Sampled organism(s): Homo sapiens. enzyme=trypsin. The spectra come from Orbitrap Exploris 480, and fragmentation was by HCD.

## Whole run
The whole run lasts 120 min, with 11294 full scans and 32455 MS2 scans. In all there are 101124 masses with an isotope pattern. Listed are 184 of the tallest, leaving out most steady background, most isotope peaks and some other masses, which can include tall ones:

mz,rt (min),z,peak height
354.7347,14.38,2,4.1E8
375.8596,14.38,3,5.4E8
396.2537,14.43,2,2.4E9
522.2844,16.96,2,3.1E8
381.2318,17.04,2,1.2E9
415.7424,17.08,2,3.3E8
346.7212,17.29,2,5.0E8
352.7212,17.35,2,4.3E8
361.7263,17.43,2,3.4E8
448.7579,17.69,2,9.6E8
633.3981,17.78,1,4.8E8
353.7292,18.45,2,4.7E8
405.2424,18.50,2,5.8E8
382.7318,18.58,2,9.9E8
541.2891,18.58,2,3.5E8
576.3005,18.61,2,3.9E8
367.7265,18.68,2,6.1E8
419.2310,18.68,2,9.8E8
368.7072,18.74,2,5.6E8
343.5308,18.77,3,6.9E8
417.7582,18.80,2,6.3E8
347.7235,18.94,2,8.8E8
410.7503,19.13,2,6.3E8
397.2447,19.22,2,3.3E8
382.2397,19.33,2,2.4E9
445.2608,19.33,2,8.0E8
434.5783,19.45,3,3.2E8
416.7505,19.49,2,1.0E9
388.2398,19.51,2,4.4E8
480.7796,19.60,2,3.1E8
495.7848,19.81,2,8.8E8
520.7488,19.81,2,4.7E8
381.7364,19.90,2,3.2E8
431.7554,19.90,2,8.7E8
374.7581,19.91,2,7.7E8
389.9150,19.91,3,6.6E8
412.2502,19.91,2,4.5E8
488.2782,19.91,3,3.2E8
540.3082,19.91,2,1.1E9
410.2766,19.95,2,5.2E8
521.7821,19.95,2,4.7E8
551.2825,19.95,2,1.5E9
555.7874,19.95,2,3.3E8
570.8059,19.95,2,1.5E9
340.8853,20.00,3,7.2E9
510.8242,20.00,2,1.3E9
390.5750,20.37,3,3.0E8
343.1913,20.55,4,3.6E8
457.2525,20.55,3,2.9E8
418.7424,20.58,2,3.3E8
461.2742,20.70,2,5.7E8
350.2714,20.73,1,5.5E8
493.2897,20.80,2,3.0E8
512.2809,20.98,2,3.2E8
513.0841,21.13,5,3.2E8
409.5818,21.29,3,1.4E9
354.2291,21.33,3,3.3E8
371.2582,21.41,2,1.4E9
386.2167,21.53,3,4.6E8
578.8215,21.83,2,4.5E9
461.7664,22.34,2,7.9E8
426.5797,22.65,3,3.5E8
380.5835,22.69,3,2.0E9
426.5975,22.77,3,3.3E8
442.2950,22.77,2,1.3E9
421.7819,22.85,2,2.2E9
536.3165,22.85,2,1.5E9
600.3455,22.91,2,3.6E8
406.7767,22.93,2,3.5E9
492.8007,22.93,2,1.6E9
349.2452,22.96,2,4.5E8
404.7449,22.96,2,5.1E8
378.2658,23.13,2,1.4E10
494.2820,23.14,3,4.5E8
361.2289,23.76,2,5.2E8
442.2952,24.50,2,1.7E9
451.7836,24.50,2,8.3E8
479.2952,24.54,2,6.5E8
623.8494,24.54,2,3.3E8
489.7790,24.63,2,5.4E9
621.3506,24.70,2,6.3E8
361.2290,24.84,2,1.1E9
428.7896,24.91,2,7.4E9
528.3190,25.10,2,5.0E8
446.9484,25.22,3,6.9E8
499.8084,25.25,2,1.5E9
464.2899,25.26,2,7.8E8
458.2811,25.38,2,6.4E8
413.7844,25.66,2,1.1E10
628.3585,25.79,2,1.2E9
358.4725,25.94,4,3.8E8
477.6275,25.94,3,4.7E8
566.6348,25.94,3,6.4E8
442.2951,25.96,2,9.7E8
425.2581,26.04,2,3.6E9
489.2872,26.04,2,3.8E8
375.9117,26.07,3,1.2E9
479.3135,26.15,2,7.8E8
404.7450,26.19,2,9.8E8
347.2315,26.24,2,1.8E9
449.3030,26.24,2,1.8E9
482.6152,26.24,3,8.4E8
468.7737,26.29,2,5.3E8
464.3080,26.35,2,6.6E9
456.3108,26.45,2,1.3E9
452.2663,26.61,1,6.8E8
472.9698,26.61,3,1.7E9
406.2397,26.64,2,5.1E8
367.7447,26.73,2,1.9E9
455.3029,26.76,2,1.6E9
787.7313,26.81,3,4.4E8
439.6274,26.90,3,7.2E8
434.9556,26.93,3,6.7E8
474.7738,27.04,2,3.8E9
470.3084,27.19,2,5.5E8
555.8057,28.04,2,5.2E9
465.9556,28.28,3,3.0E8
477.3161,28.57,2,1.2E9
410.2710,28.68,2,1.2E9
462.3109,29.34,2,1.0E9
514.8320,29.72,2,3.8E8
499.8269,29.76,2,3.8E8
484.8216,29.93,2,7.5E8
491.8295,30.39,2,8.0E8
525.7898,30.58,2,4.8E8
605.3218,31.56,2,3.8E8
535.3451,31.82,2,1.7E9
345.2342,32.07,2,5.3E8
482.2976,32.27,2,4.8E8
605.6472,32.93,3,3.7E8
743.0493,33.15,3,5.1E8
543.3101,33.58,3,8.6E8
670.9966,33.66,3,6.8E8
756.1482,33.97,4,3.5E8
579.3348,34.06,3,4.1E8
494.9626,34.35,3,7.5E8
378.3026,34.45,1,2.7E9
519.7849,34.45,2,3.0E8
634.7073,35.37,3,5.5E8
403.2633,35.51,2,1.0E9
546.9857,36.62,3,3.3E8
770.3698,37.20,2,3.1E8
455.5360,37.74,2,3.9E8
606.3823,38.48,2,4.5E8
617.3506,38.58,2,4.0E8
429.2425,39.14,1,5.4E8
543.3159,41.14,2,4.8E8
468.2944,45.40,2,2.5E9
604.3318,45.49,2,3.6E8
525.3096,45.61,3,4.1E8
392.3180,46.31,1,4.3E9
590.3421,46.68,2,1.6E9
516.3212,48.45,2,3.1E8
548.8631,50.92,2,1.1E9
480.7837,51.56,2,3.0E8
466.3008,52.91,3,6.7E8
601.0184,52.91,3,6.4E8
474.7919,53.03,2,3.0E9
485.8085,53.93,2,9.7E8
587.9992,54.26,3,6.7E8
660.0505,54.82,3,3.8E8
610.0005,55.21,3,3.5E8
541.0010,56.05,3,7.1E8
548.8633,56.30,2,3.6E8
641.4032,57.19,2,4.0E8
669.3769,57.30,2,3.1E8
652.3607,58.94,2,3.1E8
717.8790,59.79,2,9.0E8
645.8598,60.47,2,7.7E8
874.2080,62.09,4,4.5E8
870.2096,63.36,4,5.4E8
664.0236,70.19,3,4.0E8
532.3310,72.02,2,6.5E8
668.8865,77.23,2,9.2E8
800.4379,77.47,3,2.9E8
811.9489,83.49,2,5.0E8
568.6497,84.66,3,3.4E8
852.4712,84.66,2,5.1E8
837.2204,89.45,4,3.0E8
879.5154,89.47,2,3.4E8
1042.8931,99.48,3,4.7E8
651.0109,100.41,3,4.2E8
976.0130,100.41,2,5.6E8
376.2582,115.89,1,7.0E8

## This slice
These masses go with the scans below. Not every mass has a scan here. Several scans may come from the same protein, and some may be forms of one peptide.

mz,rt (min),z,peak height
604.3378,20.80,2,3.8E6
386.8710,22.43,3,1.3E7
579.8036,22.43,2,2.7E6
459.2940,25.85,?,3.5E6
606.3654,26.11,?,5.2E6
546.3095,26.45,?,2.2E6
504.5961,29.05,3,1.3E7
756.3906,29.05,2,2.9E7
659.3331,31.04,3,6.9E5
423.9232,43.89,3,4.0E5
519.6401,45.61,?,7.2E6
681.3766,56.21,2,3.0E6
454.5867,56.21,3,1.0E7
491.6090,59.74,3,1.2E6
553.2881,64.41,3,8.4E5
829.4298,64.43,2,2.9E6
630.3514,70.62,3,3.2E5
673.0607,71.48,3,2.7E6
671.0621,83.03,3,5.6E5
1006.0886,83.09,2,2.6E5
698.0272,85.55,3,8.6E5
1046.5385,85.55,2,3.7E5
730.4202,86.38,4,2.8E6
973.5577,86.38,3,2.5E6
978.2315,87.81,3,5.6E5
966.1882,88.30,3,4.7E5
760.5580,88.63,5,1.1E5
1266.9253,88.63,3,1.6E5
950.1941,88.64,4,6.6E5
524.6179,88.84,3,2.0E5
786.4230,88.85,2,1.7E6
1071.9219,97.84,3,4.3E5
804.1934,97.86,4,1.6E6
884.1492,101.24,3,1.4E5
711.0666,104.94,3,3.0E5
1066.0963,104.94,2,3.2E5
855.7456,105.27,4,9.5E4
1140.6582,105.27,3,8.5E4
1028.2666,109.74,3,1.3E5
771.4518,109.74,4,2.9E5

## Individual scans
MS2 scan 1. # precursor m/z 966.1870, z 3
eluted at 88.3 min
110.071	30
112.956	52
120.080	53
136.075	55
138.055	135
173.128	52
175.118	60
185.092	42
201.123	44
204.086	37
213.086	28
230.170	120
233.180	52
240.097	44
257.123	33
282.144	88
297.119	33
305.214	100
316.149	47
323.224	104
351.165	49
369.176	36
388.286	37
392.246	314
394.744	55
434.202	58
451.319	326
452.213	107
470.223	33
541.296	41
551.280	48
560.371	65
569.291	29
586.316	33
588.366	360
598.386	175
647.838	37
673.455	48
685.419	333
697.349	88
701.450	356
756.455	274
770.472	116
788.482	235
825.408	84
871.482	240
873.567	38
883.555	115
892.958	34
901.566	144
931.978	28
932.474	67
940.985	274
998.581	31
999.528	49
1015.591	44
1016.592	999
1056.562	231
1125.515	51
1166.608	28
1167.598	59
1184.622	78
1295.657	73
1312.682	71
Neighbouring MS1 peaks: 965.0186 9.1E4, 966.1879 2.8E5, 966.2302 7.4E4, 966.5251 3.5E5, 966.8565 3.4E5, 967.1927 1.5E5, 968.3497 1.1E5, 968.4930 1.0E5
What it could be:
  [+304.2071]-SPVISIDPPSSTVQQGQDASFK[+304.2071] | 99%
Source protein: Basement membrane-specific heparan sulfate proteoglycan core protein (HSPG2, P98160)
Annotation:
immonium F: 120.080
internal IS-CO: 173.128
internal PS: 185.092
internal IS: 201.123
internal DP: 213.086
internal QQ: 257.123
internal PPS: 282.144
cleaved tag: 305.214
internal SID: 316.149
internal PPSS: 369.176
b1: 392.246
y1: 451.319
internal PPSST: 470.223
a3: 560.371
internal PPSSTV: 569.291
b3: 588.366
y2: 598.386
y9-H2O^2+: 647.838
a4: 673.455
y3: 685.419
b4: 701.450
y4: 756.455
b5-H2O: 770.472
b5: 788.482
y5: 871.482
a6: 873.567
b6-H2O: 883.555
b6: 901.566
y15-H2O^2+: 931.978
y15-NH3^2+: 932.474
y15^2+: 940.985
b7-H2O: 998.581
b7: 1016.592
y7: 1056.562
y8-H2O: 1166.608
y8-NH3: 1167.598
y8: 1184.622
y9-NH3: 1295.657
y9: 1312.682

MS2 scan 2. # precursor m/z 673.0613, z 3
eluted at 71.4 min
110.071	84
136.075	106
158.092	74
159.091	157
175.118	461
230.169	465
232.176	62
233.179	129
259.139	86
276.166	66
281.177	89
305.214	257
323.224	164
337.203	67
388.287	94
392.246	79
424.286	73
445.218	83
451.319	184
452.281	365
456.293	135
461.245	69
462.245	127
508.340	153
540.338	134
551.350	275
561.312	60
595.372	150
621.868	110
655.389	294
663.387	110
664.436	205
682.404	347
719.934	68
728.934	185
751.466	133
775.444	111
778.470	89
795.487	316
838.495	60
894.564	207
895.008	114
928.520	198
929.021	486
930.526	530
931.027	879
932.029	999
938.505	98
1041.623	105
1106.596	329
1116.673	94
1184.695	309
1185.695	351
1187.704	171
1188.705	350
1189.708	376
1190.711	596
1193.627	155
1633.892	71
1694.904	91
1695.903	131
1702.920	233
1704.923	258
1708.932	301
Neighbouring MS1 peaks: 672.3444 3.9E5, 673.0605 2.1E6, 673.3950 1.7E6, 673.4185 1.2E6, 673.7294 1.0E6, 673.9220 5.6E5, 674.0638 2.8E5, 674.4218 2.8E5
What it could be:
  [+304.2071]-SK[+304.2071]SPAYTLVWTR | 99%
Source protein: Basement membrane-specific heparan sulfate proteoglycan core protein (HSPG2, P98160)
Annotation:
immonium Y: 136.075
y1-NH3: 158.092
immonium W: 159.091
y1: 175.118
y2-NH3: 259.139
y2: 276.166
cleaved tag: 305.214
b1: 392.246
y3-NH3: 445.218
b3^2+: 456.293
y7-NH3^2+: 461.245
y3: 462.245
b5^2+: 540.338
y4: 561.312
b6^2+: 621.868
b7-H2O^2+: 663.387
b8-H2O^2+: 719.934
b8^2+: 728.934
y6: 775.444
b9^2+: 778.470
y7: 938.505
y9: 1106.596
y10: 1193.627
Another precursor seems to contribute: [+304.2071]-FVLSSGK[+304.2071], 2+, precursor 673.42. Ions: y1 451.319, y2 508.340, b2 551.350, y3 595.372, b3 664.436, y4 682.404, b4 751.466, y5 795.487, b5 838.495

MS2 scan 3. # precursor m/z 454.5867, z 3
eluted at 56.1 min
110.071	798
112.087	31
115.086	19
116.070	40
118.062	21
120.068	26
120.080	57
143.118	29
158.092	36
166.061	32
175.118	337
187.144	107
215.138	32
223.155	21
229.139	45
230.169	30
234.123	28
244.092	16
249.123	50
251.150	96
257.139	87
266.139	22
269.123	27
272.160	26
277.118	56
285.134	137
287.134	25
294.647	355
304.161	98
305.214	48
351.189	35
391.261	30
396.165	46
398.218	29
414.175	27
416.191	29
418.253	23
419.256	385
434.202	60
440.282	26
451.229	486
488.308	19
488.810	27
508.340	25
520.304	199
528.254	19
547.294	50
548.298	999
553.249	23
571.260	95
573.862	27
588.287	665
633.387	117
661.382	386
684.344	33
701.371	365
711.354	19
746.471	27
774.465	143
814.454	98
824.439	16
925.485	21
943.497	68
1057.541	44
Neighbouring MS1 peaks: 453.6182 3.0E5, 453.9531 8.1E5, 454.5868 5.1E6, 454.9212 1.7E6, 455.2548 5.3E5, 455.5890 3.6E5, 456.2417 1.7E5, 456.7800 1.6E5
What it could be:
  [+304.2071]-NELLHFER | 99%
Source protein: Basement membrane-specific heparan sulfate proteoglycan core protein (HSPG2, P98160)
Annotation:
immonium H: 110.071
immonium R-NH3: 112.087
immonium F: 120.080
y1-NH3: 158.092
y1: 175.118
internal LH-CO: 223.155
internal FE-CO: 249.123
internal LH: 251.150
internal HF-CO: 257.139
internal FE: 277.118
internal HF: 285.134
y2-NH3: 287.134
y4^2+: 294.647
y2: 304.161
cleaved tag: 305.214
y5^2+: 351.189
a1: 391.261
internal HFE-H2O: 396.165
internal LHF: 398.218
internal HFE: 414.175
b1: 419.256
y3-NH3: 434.202
y3: 451.229
a2: 520.304
b2: 548.298
y4-NH3: 571.260
y4: 588.287
a3: 633.387
b3: 661.382
y5-NH3: 684.344
y5: 701.371
a4: 746.471
b4: 774.465
y6: 814.454
y7-H2O: 925.485
y7: 943.497

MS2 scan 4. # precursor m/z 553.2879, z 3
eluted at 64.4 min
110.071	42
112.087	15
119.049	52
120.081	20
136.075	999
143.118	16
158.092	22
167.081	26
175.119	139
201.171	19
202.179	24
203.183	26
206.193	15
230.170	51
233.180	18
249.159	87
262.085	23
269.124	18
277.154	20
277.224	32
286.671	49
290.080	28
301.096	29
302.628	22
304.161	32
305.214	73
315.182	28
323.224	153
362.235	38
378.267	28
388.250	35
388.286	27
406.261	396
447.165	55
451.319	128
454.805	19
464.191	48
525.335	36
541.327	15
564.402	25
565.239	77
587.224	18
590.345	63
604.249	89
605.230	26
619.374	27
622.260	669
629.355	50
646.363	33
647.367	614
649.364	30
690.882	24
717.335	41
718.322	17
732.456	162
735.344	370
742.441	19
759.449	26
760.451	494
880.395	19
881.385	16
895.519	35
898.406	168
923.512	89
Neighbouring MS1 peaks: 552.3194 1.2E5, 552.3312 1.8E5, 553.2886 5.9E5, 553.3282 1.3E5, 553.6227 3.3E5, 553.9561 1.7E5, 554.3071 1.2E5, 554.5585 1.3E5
What it could be:
  [+304.2071]-TPSGLYLGTC[+57.0215]ER | 99%
Source protein: Basement membrane-specific heparan sulfate proteoglycan core protein (HSPG2, P98160)
Annotation:
immonium R-NH3: 112.087
immonium Y: 136.075
y1-NH3: 158.092
y1: 175.119
internal LY-CO: 249.159
internal TC[+57.0215]: 262.085
internal LY: 277.154
internal C[+57.0215]E: 290.080
y5-H2O^2+: 302.628
y2: 304.161
cleaved tag: 305.214
a1: 378.267
b1: 406.261
y3-NH3: 447.165
y3: 464.191
y4: 565.239
b3: 590.345
y5-H2O: 604.249
y5-NH3: 605.230
a4: 619.374
y5: 622.260
b4-H2O: 629.355
b4: 647.367
y6-H2O: 717.335
y6-NH3: 718.322
a5: 732.456
y6: 735.344
b5-H2O: 742.441
b5: 760.451
y7-H2O: 880.395
y7-NH3: 881.385
a6: 895.519
y7: 898.406
b6: 923.512

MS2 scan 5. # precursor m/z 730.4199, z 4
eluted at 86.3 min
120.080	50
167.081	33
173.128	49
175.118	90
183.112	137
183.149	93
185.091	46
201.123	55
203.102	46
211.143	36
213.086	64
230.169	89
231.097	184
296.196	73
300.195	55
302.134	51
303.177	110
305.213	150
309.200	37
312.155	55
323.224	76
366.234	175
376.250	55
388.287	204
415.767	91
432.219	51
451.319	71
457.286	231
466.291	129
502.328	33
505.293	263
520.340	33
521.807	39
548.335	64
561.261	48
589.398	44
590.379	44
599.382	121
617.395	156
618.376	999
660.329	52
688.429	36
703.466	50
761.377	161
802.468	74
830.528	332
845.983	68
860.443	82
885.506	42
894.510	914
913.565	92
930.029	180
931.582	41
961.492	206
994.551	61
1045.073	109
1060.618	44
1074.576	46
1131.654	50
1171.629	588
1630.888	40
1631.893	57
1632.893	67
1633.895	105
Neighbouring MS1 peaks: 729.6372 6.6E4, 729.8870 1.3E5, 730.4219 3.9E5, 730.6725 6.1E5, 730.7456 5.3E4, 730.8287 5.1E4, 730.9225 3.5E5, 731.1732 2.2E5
What it could be:
  [+304.2071]-AELLVTEAPSK[+304.2071]PITVTVEEQR | 99%
Source protein: Basement membrane-specific heparan sulfate proteoglycan core protein (HSPG2, P98160)
Annotation:
internal PS-H2O: 167.081
internal VT-CO: 173.128
y1: 175.118
internal VT-H2O: 183.112
internal PI-CO: 183.149
internal PS: 185.091
internal VT: 201.123
internal TE-CO: 203.102
internal PI: 211.143
internal TE-H2O: 213.086
internal TE: 231.097
internal TEA: 302.134
y2: 303.177
cleaved tag: 305.213
b1: 376.250
y3: 432.219
internal SK[+304.2071]-H2O: 502.328
b2: 505.293
internal SK[+304.2071]: 520.340
y4: 561.261
a3: 590.379
internal PSK[+304.2071]-H2O: 599.382
internal PSK[+304.2071]: 617.395
b3: 618.376
y5: 660.329
internal APSK[+304.2071]: 688.429
y6: 761.377
y11^2+: 802.468
b5: 830.528
y12^2+: 845.983
y7: 860.443
y13-H2O^2+: 885.506
y13^2+: 894.510
b6-H2O: 913.565
y14^2+: 930.029
b6: 931.582
y8: 961.492
y15^2+: 994.551
y16^2+: 1045.073
b7: 1060.618
y9: 1074.576
b8: 1131.654
y10: 1171.629

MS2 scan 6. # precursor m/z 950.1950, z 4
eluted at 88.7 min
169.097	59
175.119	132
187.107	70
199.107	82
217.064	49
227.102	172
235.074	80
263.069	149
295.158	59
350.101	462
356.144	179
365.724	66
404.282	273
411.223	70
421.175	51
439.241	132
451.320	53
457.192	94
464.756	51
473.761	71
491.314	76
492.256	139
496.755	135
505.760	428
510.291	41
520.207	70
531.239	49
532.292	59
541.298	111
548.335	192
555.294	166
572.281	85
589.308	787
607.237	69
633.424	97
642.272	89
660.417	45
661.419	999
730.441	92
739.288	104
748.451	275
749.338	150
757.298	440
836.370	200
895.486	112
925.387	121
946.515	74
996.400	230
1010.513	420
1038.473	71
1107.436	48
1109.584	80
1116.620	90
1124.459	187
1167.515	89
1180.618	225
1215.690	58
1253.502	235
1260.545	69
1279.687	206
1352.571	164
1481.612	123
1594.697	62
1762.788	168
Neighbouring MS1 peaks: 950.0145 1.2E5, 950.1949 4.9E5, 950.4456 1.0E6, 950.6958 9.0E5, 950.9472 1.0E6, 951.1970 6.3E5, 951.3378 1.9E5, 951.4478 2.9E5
What it could be:
  [+304.2071]-VSGISM[+15.9949]DVAVPEETGQDPALEVEQC[+57.0215]SC[+57.0215]PPGYR | 99%
Source protein: Basement membrane-specific heparan sulfate proteoglycan core protein (HSPG2, P98160)
Annotation:
internal PA: 169.097
y1: 175.119
internal PE-CO: 199.107
internal SM[+15.9949]-H2O: 217.064
internal PE: 227.102
internal SM[+15.9949]: 235.074
internal M[+15.9949]D: 263.069
y5^2+: 295.158
internal SM[+15.9949]D: 350.101
internal PEE: 356.144
b1: 404.282
internal PALE: 411.223
internal PEET: 457.192
b2: 491.314
y4: 492.256
internal PALEV: 510.291
b3: 548.335
y5-NH3: 572.281
y5: 589.308
a4: 633.424
internal PEETGQ: 642.272
b4: 661.419
b5-H2O: 730.441
b5: 748.451
y6: 749.338
y7: 836.370
b6: 895.486
b7-CH4SO: 946.515
y8: 996.400
b7: 1010.513
y9-NH3: 1107.436
b8: 1109.584
b9-CH4SO: 1116.620
y9: 1124.459
b9: 1180.618
b10-CH4SO: 1215.690
y10: 1253.502
b10: 1279.687
y11: 1352.571
y12: 1481.612
y13: 1594.697
y15: 1762.788

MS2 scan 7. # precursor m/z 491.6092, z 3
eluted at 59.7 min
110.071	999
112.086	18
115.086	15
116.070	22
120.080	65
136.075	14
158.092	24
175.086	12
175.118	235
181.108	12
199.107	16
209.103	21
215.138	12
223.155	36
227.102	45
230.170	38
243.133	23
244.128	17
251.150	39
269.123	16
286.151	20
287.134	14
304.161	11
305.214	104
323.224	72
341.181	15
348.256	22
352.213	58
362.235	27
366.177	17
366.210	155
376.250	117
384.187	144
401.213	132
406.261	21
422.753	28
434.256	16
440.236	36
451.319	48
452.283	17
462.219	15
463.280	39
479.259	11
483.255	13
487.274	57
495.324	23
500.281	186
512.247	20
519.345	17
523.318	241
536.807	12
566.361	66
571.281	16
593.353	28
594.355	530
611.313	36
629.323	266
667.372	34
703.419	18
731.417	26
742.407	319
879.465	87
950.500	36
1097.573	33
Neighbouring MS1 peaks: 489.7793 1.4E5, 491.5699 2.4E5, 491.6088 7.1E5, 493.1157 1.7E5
What it could be:
  [+304.2071]-AFAHLQ[+0.9840]VPER | 99%
Source protein: Basement membrane-specific heparan sulfate proteoglycan core protein (HSPG2, P98160)
Annotation:
immonium H: 110.071
immonium R-NH3: 112.086
immonium F: 120.080
y1-NH3: 158.092
y1: 175.118
internal AH-CO: 181.108
internal PE-CO: 199.107
internal AH: 209.103
internal LQ[+0.9840]-CO: 215.138
internal HL-CO: 223.155
internal PE: 227.102
internal LQ[+0.9840]: 243.133
internal HL: 251.150
y2-H2O: 286.151
y2-NH3: 287.134
y2: 304.161
cleaved tag: 305.214
a1: 348.256
b4^2+: 366.210
b1: 376.250
y3-NH3: 384.187
y3: 401.213
b5^2+: 422.753
y7^2+: 440.236
internal HLQ[+0.9840]V: 479.259
y4-NH3: 483.255
b6^2+: 487.274
a2: 495.324
y4: 500.281
b2: 523.318
b7^2+: 536.807
a3: 566.361
b3: 594.355
y5-H2O: 611.313
y5: 629.323
a4: 703.419
b4: 731.417
y6: 742.407
y7: 879.465
y8: 950.500
y9: 1097.573

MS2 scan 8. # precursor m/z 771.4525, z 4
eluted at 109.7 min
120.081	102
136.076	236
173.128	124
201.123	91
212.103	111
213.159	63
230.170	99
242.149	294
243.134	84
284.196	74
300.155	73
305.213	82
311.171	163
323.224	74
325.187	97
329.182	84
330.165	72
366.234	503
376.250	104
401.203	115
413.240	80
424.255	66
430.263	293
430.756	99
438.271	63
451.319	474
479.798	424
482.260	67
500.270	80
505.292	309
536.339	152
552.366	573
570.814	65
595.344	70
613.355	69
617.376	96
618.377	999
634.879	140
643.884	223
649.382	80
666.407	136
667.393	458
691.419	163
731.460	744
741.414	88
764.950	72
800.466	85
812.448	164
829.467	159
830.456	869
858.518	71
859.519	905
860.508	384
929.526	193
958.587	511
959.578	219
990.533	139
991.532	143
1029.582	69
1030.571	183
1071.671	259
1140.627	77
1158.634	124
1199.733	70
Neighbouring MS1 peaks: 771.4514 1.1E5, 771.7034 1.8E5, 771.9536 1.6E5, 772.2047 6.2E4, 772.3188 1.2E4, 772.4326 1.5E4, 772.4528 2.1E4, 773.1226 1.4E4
What it could be:
  [+304.2071]-AELLQVLQSLEAVLIQTVYN[+0.9840]TK[+304.2071] | 95%
Source protein: Basement membrane-specific heparan sulfate proteoglycan core protein (HSPG2, P98160)
Annotation:
immonium Y: 136.076
internal SL-CO: 173.128
internal SL: 201.123
internal VL: 213.159
internal LQ: 242.149
internal EL: 243.134
internal AVL: 284.196
internal EAV: 300.155
cleaved tag: 305.213
internal LQS-H2O: 311.171
internal LQS: 329.182
internal SLE: 330.165
b1: 376.250
internal SLEA: 401.203
internal LEAV: 413.240
y1: 451.319
b2: 505.292
y2: 552.366
y7-H2O^2+: 570.814
b3: 618.377
y3-H2O: 649.382
y3: 667.393
b4: 731.460
y4-H2O: 812.448
y4: 830.456
b5: 859.519
y5: 929.526
b6: 958.587
y6: 1030.571
b7: 1071.671
y7-H2O: 1140.627
y7: 1158.634
b8: 1199.733

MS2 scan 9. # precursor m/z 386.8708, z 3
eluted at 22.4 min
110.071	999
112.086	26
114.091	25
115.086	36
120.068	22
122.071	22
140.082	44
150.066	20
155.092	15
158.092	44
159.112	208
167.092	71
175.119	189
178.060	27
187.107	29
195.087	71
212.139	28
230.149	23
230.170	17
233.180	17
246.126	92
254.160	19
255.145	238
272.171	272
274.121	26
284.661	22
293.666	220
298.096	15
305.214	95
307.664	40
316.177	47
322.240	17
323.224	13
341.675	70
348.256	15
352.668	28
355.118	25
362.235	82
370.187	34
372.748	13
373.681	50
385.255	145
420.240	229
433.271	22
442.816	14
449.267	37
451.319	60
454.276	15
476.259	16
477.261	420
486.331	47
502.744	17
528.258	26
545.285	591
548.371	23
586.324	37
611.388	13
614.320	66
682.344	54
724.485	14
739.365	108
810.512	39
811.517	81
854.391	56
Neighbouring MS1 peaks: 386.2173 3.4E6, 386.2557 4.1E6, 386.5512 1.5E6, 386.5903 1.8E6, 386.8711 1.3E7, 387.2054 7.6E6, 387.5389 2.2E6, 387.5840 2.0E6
What it could be:
  [+304.2071]-N[+0.9840]GHC[+57.0215]IPR | 99%
Source protein: Basement membrane-specific heparan sulfate proteoglycan core protein (HSPG2, P98160)
Annotation:
immonium H: 110.071
immonium R-NH3: 112.086
y1-NH3: 158.092
internal GH-CO: 167.092
y1: 175.119
internal GH: 195.087
internal C[+57.0215]I-CO: 246.126
y2-H2O: 254.160
y2-NH3: 255.145
y2: 272.171
internal C[+57.0215]I: 274.121
internal HC[+57.0215]: 298.096
cleaved tag: 305.214
b3^2+: 307.664
y5^2+: 341.675
internal GHC[+57.0215]: 355.118
y6^2+: 370.187
y3: 385.255
b1: 420.240
a2: 449.267
b2: 477.261
y4-NH3: 528.258
y4: 545.285
a3: 586.324
b3: 614.320
y5: 682.344
y6: 739.365

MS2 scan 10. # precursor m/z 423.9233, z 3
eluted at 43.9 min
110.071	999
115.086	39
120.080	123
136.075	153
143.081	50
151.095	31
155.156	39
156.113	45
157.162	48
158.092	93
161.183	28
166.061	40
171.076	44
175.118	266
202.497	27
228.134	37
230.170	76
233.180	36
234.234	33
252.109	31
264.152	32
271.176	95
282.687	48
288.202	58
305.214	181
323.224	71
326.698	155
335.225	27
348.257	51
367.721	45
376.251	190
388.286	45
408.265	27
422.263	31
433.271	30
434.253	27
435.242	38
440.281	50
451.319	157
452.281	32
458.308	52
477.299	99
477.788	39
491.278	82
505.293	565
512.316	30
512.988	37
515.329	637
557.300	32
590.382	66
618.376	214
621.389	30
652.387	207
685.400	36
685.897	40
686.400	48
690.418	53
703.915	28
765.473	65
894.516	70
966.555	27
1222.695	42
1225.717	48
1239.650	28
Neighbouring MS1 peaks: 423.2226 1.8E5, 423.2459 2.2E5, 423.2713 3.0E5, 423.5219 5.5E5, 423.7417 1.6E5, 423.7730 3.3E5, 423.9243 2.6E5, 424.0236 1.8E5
What it could be:
  [+304.2071]-AQ[+0.9840]IHGGILR | 99%
Source protein: Basement membrane-specific heparan sulfate proteoglycan core protein (HSPG2, P98160)
Annotation:
immonium H: 110.071
y1-NH3: 158.092
y1: 175.118
internal GGI: 228.134
internal HGG: 252.109
y2-NH3: 271.176
y2: 288.202
cleaved tag: 305.214
y6^2+: 326.698
a1: 348.257
b1: 376.251
b6^2+: 435.242
y4: 458.308
a2: 477.299
b2: 505.293
y5: 515.329
a3: 590.382
b3: 618.376
y6: 652.387
y7: 765.473
y8: 894.516

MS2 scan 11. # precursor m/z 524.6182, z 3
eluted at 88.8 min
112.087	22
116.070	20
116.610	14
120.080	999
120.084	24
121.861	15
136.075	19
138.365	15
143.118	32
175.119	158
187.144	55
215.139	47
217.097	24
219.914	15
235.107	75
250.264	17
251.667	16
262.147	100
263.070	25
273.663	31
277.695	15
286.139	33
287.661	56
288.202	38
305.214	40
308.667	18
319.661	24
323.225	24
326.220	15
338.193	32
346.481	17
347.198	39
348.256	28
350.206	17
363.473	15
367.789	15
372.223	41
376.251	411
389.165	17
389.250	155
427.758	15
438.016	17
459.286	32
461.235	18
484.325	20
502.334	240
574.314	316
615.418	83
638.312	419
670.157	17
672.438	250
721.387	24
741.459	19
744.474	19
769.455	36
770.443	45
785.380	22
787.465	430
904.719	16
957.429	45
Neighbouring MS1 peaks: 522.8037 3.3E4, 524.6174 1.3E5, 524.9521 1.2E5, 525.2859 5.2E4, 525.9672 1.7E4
What it could be:
  [+304.2071]-AM[+15.9949]DFN[+0.9840]GILTIR | 90%
Source protein: Basement membrane-specific heparan sulfate proteoglycan core protein (HSPG2, P98160)
Annotation:
immonium R-NH3: 112.087
immonium F: 120.080
y1: 175.119
internal LT-CO: 187.144
internal LT: 215.139
y4^2+: 251.667
internal M[+15.9949]D: 263.070
internal N[+0.9840]GI: 286.139
y2: 288.202
cleaved tag: 305.214
a1: 348.256
y3-NH3: 372.223
b1: 376.251
y3: 389.250
b2-CH4SO: 459.286
y4-H2O: 484.325
y4: 502.334
b3-CH4SO: 574.314
y5: 615.418
b3: 638.312
y6: 672.438
b4-CH4SO: 721.387
y7-H2O: 769.455
y7-NH3: 770.443
b4: 785.380
y7: 787.465
b6: 957.429

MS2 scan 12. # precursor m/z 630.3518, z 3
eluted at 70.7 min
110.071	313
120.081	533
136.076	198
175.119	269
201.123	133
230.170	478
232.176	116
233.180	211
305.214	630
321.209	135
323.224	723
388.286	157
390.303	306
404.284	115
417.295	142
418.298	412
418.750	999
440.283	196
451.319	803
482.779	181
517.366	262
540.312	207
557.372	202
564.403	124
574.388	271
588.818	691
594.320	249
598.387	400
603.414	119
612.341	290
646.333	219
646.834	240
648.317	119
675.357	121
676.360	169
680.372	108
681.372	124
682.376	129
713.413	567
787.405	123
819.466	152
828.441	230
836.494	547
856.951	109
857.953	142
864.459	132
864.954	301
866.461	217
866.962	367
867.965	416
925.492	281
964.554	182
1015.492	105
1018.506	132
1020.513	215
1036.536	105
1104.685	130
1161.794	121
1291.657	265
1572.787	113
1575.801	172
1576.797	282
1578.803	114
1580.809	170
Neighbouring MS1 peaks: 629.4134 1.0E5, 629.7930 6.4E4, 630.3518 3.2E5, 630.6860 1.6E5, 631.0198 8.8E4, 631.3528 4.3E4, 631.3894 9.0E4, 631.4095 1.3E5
What it could be:
  [+304.2071]-LRFDQPDDFK[+304.2071] | 99%
Source protein: Basement membrane-specific heparan sulfate proteoglycan core protein (HSPG2, P98160)
Annotation:
immonium F: 120.081
cleaved tag: 305.214
a1: 390.303
b1: 418.298
b4^2+: 418.750
y1: 451.319
b5^2+: 482.779
b2-NH3: 557.372
b7^2+: 588.818
y2: 598.387
b8^2+: 646.333
b8^2+ M+1: 646.834
y3: 713.413
b4-NH3: 819.466
y4: 828.441
b4: 836.494
y5: 925.492
b5: 964.554
b8: 1291.657

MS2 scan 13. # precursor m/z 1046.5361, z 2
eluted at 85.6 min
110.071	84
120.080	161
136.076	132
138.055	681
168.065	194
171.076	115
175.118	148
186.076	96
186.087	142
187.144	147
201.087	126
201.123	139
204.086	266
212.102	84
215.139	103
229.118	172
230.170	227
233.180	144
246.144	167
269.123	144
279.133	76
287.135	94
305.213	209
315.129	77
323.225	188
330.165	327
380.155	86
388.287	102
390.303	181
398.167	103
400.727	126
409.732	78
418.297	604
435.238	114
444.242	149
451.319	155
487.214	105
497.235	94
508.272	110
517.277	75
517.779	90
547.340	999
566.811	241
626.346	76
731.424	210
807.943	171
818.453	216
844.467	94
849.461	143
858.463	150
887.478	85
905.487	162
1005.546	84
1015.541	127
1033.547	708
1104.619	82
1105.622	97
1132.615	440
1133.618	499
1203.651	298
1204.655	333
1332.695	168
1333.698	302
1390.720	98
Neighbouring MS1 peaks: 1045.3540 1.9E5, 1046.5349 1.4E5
What it could be:
  [+304.2071]-IEPSSSQVAEGQTLDLN | 99%
Source protein: Basement membrane-specific heparan sulfate proteoglycan core protein (HSPG2, P98160)
Annotation:
y2-NH3: 229.118
y2: 246.144
internal GQT-H2O: 269.123
internal GQT: 287.135
cleaved tag: 305.213
internal EGQ: 315.129
internal TLD: 330.165
a1: 390.303
b1: 418.297
internal PSSSQ: 487.214
b2: 547.340
b4: 731.424
b5: 818.453
b6-H2O: 887.478
b6: 905.487
a7: 1005.546
b7-H2O: 1015.541
b7: 1033.547
a8: 1104.619
a8 M+1: 1105.622
b8: 1132.615
b8 M+1: 1133.618
b9: 1203.651
b9 M+1: 1204.655
b10: 1332.695

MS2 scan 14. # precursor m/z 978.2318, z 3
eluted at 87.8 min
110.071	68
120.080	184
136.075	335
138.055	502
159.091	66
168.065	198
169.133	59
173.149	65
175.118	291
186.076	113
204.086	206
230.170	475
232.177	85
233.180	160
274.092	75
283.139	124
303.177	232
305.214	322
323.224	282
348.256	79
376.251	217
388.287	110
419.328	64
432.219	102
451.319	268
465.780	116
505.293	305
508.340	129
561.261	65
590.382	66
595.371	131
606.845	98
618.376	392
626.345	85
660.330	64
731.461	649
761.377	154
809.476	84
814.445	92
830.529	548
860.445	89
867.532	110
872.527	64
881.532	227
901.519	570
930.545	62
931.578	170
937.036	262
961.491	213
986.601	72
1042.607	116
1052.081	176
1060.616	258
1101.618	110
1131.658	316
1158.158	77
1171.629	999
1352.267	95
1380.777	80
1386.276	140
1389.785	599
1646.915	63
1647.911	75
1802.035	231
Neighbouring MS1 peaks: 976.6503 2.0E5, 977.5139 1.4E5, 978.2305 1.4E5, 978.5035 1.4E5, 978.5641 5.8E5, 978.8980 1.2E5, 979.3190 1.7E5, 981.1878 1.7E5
What it could be: no peptide assigned

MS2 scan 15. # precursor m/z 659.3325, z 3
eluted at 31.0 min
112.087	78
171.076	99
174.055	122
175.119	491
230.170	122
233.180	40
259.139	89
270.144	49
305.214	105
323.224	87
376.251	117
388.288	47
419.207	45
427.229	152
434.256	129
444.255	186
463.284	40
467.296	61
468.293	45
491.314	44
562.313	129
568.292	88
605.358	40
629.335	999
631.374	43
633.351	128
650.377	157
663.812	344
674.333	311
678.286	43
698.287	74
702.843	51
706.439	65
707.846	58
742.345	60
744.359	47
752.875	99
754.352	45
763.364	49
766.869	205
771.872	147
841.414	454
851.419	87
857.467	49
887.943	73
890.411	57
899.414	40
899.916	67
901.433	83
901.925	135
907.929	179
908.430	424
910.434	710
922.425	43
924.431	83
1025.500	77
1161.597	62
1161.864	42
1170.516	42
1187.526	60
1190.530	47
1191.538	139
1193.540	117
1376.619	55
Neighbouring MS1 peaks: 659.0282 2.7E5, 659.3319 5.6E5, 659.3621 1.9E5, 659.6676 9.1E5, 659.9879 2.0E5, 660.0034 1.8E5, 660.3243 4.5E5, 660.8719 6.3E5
What it could be:
  [+304.2071]-EQAW[+31.9898]QRPDGQPATR | 90%
Source protein: Basement membrane-specific heparan sulfate proteoglycan core protein (HSPG2, P98160)
Annotation:
immonium R-NH3: 112.087
y1: 175.119
y2-NH3: 259.139
internal PAT: 270.144
cleaved tag: 305.214
y4-NH3: 427.229
b1: 434.256
y4: 444.255
b2: 562.313
b6^2+: 568.292
a3: 605.358
y6: 629.335
b3: 633.351
y11-NH3^2+: 663.812
b8^2+: 674.333
b9^2+: 702.843
y12^2+: 707.846
y7: 744.359
y13-NH3^2+: 763.364
b10^2+: 766.869
y13^2+: 771.872
y8: 841.414
b4: 851.419
b13^2+: 901.433

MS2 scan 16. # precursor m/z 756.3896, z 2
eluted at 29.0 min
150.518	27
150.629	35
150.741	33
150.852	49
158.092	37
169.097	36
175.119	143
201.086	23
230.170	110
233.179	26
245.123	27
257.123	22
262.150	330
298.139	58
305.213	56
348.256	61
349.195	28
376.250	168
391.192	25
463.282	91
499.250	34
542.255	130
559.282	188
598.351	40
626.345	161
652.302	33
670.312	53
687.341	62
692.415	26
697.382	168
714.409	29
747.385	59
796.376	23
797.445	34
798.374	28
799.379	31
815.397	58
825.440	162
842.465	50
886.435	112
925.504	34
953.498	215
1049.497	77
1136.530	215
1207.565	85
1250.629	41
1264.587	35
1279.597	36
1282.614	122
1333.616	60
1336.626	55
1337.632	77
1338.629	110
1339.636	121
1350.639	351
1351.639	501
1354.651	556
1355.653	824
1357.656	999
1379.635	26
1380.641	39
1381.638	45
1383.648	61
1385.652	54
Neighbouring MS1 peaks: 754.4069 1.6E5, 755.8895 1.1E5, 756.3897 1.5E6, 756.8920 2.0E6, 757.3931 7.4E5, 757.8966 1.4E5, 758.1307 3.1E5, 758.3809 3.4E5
What it could be:
  [+304.2071]-ASYAQQPAESR | 99%
Source protein: Basement membrane-specific heparan sulfate proteoglycan core protein (HSPG2, P98160)
Annotation:
y1-NH3: 158.092
y1: 175.119
y2-NH3: 245.123
y2: 262.150
internal PAE: 298.139
cleaved tag: 305.213
a1: 348.256
b1: 376.250
y3: 391.192
b2: 463.282
y5-NH3: 542.255
y5: 559.282
a3: 598.351
b3: 626.345
y6-NH3: 670.312
y6: 687.341
b4: 697.382
parent-H2O^2+: 747.385
a5: 797.445
y7-NH3: 798.374
y7: 815.397
b5: 825.440
y8: 886.435
a6: 925.504
b6: 953.498
y9: 1049.497
y10: 1136.530
b9: 1250.629

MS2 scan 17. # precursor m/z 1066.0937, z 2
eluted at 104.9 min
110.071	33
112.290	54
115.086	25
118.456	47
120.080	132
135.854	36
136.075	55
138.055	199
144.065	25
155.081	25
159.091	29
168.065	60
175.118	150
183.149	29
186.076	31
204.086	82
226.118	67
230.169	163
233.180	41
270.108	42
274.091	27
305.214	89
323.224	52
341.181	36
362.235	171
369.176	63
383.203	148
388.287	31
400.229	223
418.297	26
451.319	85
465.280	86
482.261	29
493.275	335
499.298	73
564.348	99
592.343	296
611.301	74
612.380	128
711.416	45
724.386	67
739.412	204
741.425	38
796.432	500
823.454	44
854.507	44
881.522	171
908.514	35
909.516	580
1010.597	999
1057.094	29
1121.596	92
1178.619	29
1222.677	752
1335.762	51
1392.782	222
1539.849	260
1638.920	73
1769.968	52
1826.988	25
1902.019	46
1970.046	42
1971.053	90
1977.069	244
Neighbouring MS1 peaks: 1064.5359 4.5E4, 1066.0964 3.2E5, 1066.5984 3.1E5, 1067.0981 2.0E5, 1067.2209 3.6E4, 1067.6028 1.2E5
What it could be:
  [+304.2071]-GMVFGIPDGVLELVPQR | 99%
Source protein: Basement membrane-specific heparan sulfate proteoglycan core protein (HSPG2, P98160)
Annotation:
immonium F: 120.080
y1: 175.118
internal PQ: 226.118
internal PDG: 270.108
cleaved tag: 305.214
b1: 362.235
internal PDGV: 369.176
y3-NH3: 383.203
y3: 400.229
a2: 465.280
internal PDGVL: 482.261
b2: 493.275
y4: 499.298
a3: 564.348
b3: 592.343
internal PDGVLE: 611.301
y5: 612.380
a4: 711.416
b4: 739.412
y6: 741.425
b5: 796.432
y7: 854.507
a6: 881.522
b6: 909.516
y9: 1010.597
parent-H2O^2+: 1057.094
b8: 1121.596
b9: 1178.619
y11: 1222.677
y12: 1335.762
y13: 1392.782
y14: 1539.849
y15: 1638.920
y16: 1769.968

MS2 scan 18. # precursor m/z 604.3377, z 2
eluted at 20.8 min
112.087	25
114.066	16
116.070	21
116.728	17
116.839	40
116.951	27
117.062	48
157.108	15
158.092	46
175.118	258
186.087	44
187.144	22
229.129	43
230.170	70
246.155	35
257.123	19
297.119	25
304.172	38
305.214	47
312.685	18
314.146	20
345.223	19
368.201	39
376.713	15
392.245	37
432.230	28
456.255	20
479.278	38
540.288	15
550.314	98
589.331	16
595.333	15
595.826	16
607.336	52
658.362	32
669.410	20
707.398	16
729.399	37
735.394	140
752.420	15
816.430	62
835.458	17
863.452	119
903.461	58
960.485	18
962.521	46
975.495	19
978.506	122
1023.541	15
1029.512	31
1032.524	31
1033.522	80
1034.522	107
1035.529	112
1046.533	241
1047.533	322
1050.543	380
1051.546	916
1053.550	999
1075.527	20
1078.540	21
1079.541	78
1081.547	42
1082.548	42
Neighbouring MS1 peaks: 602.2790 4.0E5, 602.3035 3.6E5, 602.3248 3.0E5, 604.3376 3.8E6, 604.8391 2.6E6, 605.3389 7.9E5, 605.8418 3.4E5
What it could be:
  [+304.2071]-SSAGQQVAR | 99%
Source protein: Basement membrane-specific heparan sulfate proteoglycan core protein (HSPG2, P98160)
Annotation:
immonium R-NH3: 112.087
y1-H2O: 157.108
y1-NH3: 158.092
y1: 175.118
y2-NH3: 229.129
y2: 246.155
internal AGQ: 257.123
cleaved tag: 305.214
internal GQQ: 314.146
y3: 345.223
b1: 392.245
y4-NH3: 456.255
b2: 479.278
b3: 550.314
b4-H2O: 589.331
parent-H2O^2+: 595.333
parent-NH3^2+: 595.826
b4: 607.336
y6: 658.362
a5: 707.398
y7: 729.399
b5: 735.394
y8: 816.430
a6: 835.458
b6: 863.452
b7: 962.521

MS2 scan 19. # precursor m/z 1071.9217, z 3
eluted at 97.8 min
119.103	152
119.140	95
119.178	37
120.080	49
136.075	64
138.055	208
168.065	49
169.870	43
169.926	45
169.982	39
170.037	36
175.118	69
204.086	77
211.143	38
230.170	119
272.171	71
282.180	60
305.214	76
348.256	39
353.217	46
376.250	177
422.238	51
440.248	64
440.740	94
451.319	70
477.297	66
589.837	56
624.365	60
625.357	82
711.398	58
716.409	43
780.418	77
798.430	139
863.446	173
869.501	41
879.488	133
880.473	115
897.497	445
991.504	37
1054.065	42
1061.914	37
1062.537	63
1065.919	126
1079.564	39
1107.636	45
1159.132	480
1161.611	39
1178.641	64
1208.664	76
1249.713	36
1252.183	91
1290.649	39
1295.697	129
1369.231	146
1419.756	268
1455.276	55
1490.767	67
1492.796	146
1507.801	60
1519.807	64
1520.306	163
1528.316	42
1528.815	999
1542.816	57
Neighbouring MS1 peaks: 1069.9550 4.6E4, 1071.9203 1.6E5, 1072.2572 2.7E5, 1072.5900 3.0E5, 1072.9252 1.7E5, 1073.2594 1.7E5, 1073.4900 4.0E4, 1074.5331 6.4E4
What it could be:
  [+304.2071]-ATFSSVPLAASISAVSLEVAQPGPSNRPR | 99%
Source protein: Basement membrane-specific heparan sulfate proteoglycan core protein (HSPG2, P98160)
Annotation:
immonium F: 120.080
y1: 175.118
internal PL: 211.143
y2: 272.171
internal PLA: 282.180
cleaved tag: 305.214
a1: 348.256
internal PLAA: 353.217
b1: 376.250
internal PLAAS: 440.248
y8^2+: 440.740
b2: 477.297
b3: 624.365
b4: 711.398
b5-H2O: 780.418
b5: 798.430
y8-NH3: 863.446
a6: 869.501
b6-H2O: 879.488
y8: 880.473
b6: 897.497
y9-NH3: 991.504
y21^2+: 1054.065
y10-NH3: 1062.537
parent-H2O^3+: 1065.919
y10: 1079.564
b8: 1107.636
y23^2+: 1159.132
y11-NH3: 1161.611
y11: 1178.641
y24^2+: 1208.664
b10: 1249.713
y25^2+: 1252.183
y12-NH3: 1290.649
y26^2+: 1295.697
y27^2+: 1369.231
y28^2+: 1419.756
y14-NH3: 1490.767
y14: 1507.801

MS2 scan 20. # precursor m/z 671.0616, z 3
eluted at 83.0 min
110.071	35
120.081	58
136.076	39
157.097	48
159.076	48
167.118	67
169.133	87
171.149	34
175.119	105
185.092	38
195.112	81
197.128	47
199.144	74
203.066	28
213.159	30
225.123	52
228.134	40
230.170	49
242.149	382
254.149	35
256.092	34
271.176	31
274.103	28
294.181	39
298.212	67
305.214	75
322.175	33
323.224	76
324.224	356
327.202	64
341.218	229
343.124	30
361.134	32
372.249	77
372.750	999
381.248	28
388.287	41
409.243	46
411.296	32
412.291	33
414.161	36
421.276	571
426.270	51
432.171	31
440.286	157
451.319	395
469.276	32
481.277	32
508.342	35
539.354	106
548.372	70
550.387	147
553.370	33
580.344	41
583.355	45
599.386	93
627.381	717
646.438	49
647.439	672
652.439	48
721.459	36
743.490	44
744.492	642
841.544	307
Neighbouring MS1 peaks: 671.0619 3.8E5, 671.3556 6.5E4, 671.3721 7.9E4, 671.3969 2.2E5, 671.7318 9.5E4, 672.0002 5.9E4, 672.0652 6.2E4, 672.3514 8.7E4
What it could be:
  IQVVVLSASDASPPPVK[+304.2071] | 99%
Source protein: Basement membrane-specific heparan sulfate proteoglycan core protein (HSPG2, P98160)
Annotation:
internal SP-CO: 157.097
internal SA: 159.076
internal PP-CO: 167.118
internal PV-CO: 169.133
internal VV-CO: 171.149
internal SP: 185.092
internal PP: 195.112
internal PV: 197.128
internal VV: 199.144
internal SD: 203.066
internal VL: 213.159
b2-NH3: 225.123
internal QV: 228.134
b2: 242.149
internal ASD-H2O: 256.092
internal ASD: 274.103
internal PPV: 294.181
internal VVV: 298.212
cleaved tag: 305.214
y3^2+: 324.224
internal QVV: 327.202
b3: 341.218
internal SASD: 361.134
y4^2+: 372.750
internal VVVL: 411.296
a4: 412.291
y5^2+: 421.276
internal QVVV: 426.270
b4: 440.286
y1: 451.319
b5: 539.354
y2: 550.387
y3: 647.439
b6: 652.439
b7-H2O: 721.459
y4: 744.492
y5: 841.544

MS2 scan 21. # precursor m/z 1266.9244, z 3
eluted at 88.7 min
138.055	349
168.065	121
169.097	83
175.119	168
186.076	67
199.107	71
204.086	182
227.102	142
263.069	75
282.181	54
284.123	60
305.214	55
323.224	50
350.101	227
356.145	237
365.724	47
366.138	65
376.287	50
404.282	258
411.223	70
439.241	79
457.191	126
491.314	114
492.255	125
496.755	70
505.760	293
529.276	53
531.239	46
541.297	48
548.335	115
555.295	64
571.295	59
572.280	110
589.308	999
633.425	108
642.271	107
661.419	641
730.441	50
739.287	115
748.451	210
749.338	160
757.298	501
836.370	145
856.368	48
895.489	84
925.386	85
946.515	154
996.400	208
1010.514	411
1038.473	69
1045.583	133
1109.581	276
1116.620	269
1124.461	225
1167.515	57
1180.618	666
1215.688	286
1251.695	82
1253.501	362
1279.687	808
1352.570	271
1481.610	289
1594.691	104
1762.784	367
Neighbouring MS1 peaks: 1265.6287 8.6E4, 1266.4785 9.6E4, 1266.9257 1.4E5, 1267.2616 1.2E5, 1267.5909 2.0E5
What it could be:
  [+304.2071]-VSGISM[+15.9949]DVAVPEETGQDPALEVEQC[+57.0215]SC[+57.0215]PPGYR at M+1 | 99%
Source protein: Basement membrane-specific heparan sulfate proteoglycan core protein (HSPG2, P98160)
Annotation:
internal PA: 169.097
y1: 175.119
internal PE-CO: 199.107
internal PE: 227.102
internal M[+15.9949]D: 263.069
internal PAL: 282.181
internal DPA: 284.123
cleaved tag: 305.214
internal SM[+15.9949]D: 350.101
internal PEE: 356.145
a1: 376.287
b1: 404.282
internal PALE: 411.223
internal PEET: 457.191
b2: 491.314
y4: 492.255
b3: 548.335
y5-NH3: 572.280
y5: 589.308
a4: 633.425
internal PEETGQ: 642.271
b4: 661.419
b5-H2O: 730.441
b5: 748.451
y6: 749.338
y7: 836.370
b6: 895.489
b7-CH4SO: 946.515
y8: 996.400
b7: 1010.514
b8-CH4SO: 1045.583
b8: 1109.581
b9-CH4SO: 1116.620
y9: 1124.461
b9: 1180.618
b10-CH4SO: 1215.688
a10: 1251.695
y10: 1253.501
b10: 1279.687
y11: 1352.570
y12: 1481.610
y13: 1594.691
y15: 1762.784

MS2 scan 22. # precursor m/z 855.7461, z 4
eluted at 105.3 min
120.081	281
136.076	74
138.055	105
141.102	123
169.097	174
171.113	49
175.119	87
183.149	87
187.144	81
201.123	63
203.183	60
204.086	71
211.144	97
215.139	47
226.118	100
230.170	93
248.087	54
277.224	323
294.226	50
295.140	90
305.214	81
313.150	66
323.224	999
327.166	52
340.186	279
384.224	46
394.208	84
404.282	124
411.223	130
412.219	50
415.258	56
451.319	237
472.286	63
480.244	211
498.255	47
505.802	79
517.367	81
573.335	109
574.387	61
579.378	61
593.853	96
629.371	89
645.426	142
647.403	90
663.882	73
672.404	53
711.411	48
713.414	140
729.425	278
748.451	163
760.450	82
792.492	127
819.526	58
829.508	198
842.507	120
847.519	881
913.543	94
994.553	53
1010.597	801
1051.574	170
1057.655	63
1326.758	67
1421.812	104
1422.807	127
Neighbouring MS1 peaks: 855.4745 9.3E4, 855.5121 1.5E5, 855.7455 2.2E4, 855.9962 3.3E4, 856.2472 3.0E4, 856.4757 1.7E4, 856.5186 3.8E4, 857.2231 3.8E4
What it could be:
  [+304.2071]-VLGSSVPLEASVLVTIEPAGSVPALGVTPTVR | 90%
Source protein: Basement membrane-specific heparan sulfate proteoglycan core protein (HSPG2, P98160)
Annotation:
y1: 175.119
internal PAG: 226.118
cleaved tag: 305.214
internal PAGS: 313.150
internal PLE: 340.186
b1: 404.282
internal PLEA: 411.223
internal PAGSV: 412.219
y4: 472.286
internal PLEAS: 498.255
y10^2+: 505.802
b2: 517.367
y5: 573.335
b3: 574.387
y6: 672.404
y15^2+: 711.411
y7: 729.425
b5: 748.451
a6: 819.526
b6-H2O: 829.508
y8: 842.507
b6: 847.519
y9: 913.543
y10: 1010.597
b8: 1057.655
b11-H2O: 1326.758
y15: 1421.812
y15 M+1: 1422.807

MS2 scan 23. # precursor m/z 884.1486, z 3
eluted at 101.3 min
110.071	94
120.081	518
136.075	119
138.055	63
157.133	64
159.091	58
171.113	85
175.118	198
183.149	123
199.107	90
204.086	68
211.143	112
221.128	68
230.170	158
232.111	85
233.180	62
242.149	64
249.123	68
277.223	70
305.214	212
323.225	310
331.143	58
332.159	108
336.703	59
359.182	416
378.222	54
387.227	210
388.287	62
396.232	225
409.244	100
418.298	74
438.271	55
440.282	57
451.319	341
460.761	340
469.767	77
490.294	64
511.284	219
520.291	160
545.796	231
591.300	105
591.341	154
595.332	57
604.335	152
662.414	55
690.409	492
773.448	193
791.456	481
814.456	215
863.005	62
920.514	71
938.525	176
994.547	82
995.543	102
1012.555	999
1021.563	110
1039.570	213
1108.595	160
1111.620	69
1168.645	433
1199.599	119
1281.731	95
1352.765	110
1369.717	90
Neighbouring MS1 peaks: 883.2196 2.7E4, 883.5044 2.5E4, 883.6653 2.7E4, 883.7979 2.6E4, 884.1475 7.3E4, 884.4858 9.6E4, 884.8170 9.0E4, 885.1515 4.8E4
What it could be:
  [+304.2071]-GQTVTFTC[+57.0215]VAIGVPTP[+15.9949]IINWR | 45%
  [+304.2071]-GQTVTFTC[+57.0215]VAIGVPTPIINW[+15.9949]R | 25%
Positional isomers that this scan does not fully resolve.
Source protein: Basement membrane-specific heparan sulfate proteoglycan core protein (HSPG2, P98160), if the peptide is right
Annotation for the first candidate:
immonium F: 120.081
immonium W: 159.091
internal VA: 171.113
y1: 175.118
internal PT: 199.107
internal TF-CO: 221.128
internal AIG: 242.149
internal TF: 249.123
cleaved tag: 305.214
internal C[+57.0215]VA: 331.143
b2: 490.294
b3: 591.341
a4: 662.414
b4: 690.409
b5-H2O: 773.448
b5: 791.456
y6: 814.456
b6-H2O: 920.514
b6: 938.525
y8-H2O: 994.547
y8-H2O M+1: 995.543
y8: 1012.555
b7-H2O: 1021.563
b7: 1039.570
y9: 1111.620
y10: 1168.645
b8: 1199.599
y11: 1281.731
y12: 1352.765
b10: 1369.717

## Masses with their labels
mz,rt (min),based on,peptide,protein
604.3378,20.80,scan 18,[+304.2071]-SSAGQQVAR,HSPG2
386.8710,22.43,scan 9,[+304.2071]-N[+0.9840]GHC[+57.0215]IPR,HSPG2
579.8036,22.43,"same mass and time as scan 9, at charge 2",[+304.2071]-N[+0.9840]GHC[+57.0215]IPR,HSPG2
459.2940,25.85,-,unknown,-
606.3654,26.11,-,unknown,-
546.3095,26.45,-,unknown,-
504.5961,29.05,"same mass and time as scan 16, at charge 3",[+304.2071]-ASYAQQPAESR,HSPG2
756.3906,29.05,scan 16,[+304.2071]-ASYAQQPAESR,HSPG2
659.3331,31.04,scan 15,[+304.2071]-EQAW[+31.9898]QRPDGQPATR,HSPG2
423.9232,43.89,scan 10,[+304.2071]-AQ[+0.9840]IHGGILR,HSPG2
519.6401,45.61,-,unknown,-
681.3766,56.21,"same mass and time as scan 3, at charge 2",[+304.2071]-NELLHFER,HSPG2
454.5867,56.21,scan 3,[+304.2071]-NELLHFER,HSPG2
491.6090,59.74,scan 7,[+304.2071]-AFAHLQ[+0.9840]VPER,HSPG2
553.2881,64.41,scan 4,[+304.2071]-TPSGLYLGTC[+57.0215]ER,HSPG2
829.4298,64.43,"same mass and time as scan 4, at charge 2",[+304.2071]-TPSGLYLGTC[+57.0215]ER,HSPG2
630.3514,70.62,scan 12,[+304.2071]-LRFDQPDDFK[+304.2071],HSPG2
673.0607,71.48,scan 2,[+304.2071]-SK[+304.2071]SPAYTLVWTR,HSPG2
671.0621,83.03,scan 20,IQVVVLSASDASPPPVK[+304.2071],HSPG2
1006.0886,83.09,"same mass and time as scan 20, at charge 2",IQVVVLSASDASPPPVK[+304.2071],HSPG2
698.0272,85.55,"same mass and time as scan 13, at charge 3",[+304.2071]-IEPSSSQVAEGQTLDLN,HSPG2
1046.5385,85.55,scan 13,[+304.2071]-IEPSSSQVAEGQTLDLN,HSPG2
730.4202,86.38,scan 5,[+304.2071]-AELLVTEAPSK[+304.2071]PITVTVEEQR,HSPG2
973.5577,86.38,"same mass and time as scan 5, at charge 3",[+304.2071]-AELLVTEAPSK[+304.2071]PITVTVEEQR,HSPG2
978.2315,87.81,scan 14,unknown,-
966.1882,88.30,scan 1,[+304.2071]-SPVISIDPPSSTVQQGQDASFK[+304.2071],HSPG2
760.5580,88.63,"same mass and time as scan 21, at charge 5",[+304.2071]-VSGISM[+15.9949]DVAVPEETGQDPALEVEQC[+57.0215]SC[+57.0215]PPGYR at M+1,HSPG2
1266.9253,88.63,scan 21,[+304.2071]-VSGISM[+15.9949]DVAVPEETGQDPALEVEQC[+57.0215]SC[+57.0215]PPGYR at M+1,HSPG2
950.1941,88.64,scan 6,[+304.2071]-VSGISM[+15.9949]DVAVPEETGQDPALEVEQC[+57.0215]SC[+57.0215]PPGYR,HSPG2
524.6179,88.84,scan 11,[+304.2071]-AM[+15.9949]DFN[+0.9840]GILTIR,HSPG2
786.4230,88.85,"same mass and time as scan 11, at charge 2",[+304.2071]-AM[+15.9949]DFN[+0.9840]GILTIR,HSPG2
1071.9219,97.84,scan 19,[+304.2071]-ATFSSVPLAASISAVSLEVAQPGPSNRPR,HSPG2
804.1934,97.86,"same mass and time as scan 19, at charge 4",[+304.2071]-ATFSSVPLAASISAVSLEVAQPGPSNRPR,HSPG2
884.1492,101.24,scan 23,[+304.2071]-GQTVTFTC[+57.0215]VAIGVPTP[+15.9949]IINWR (only a guess),"HSPG2, if the peptide is right"
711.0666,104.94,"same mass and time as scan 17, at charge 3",[+304.2071]-GMVFGIPDGVLELVPQR,HSPG2
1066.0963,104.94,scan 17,[+304.2071]-GMVFGIPDGVLELVPQR,HSPG2
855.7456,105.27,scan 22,[+304.2071]-VLGSSVPLEASVLVTIEPAGSVPALGVTPTVR,HSPG2
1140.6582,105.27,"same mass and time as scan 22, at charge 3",[+304.2071]-VLGSSVPLEASVLVTIEPAGSVPALGVTPTVR,HSPG2
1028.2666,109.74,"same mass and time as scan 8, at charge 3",[+304.2071]-AELLQVLQSLEAVLIQTVYN[+0.9840]TK[+304.2071],HSPG2
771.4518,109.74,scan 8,[+304.2071]-AELLQVLQSLEAVLIQTVYN[+0.9840]TK[+304.2071],HSPG2

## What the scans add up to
- Scans 1, 2, 3, 4, 5, 6, 7, 8, 9, 10, 11, 12, 13, 15, 16, 17, 18, 19, 20, 21 and 22: 20 peptides of Basement membrane-specific heparan sulfate proteoglycan core protein (HSPG2, P98160). These scans cover residues 294-300, 486-502, 542-551, 680-701, 1061-1074, 1091-1133, 1147-1158, 1495-1523, 1759-1779, 1797-1808, 1818-1828, 1911-1919, 1937-1945, 2038-2054, 2345-2361, 2409-2440, 3021-3042, 3347-3354 and 3652-3661 of its 4391 residues. Scan 23 may belong here too.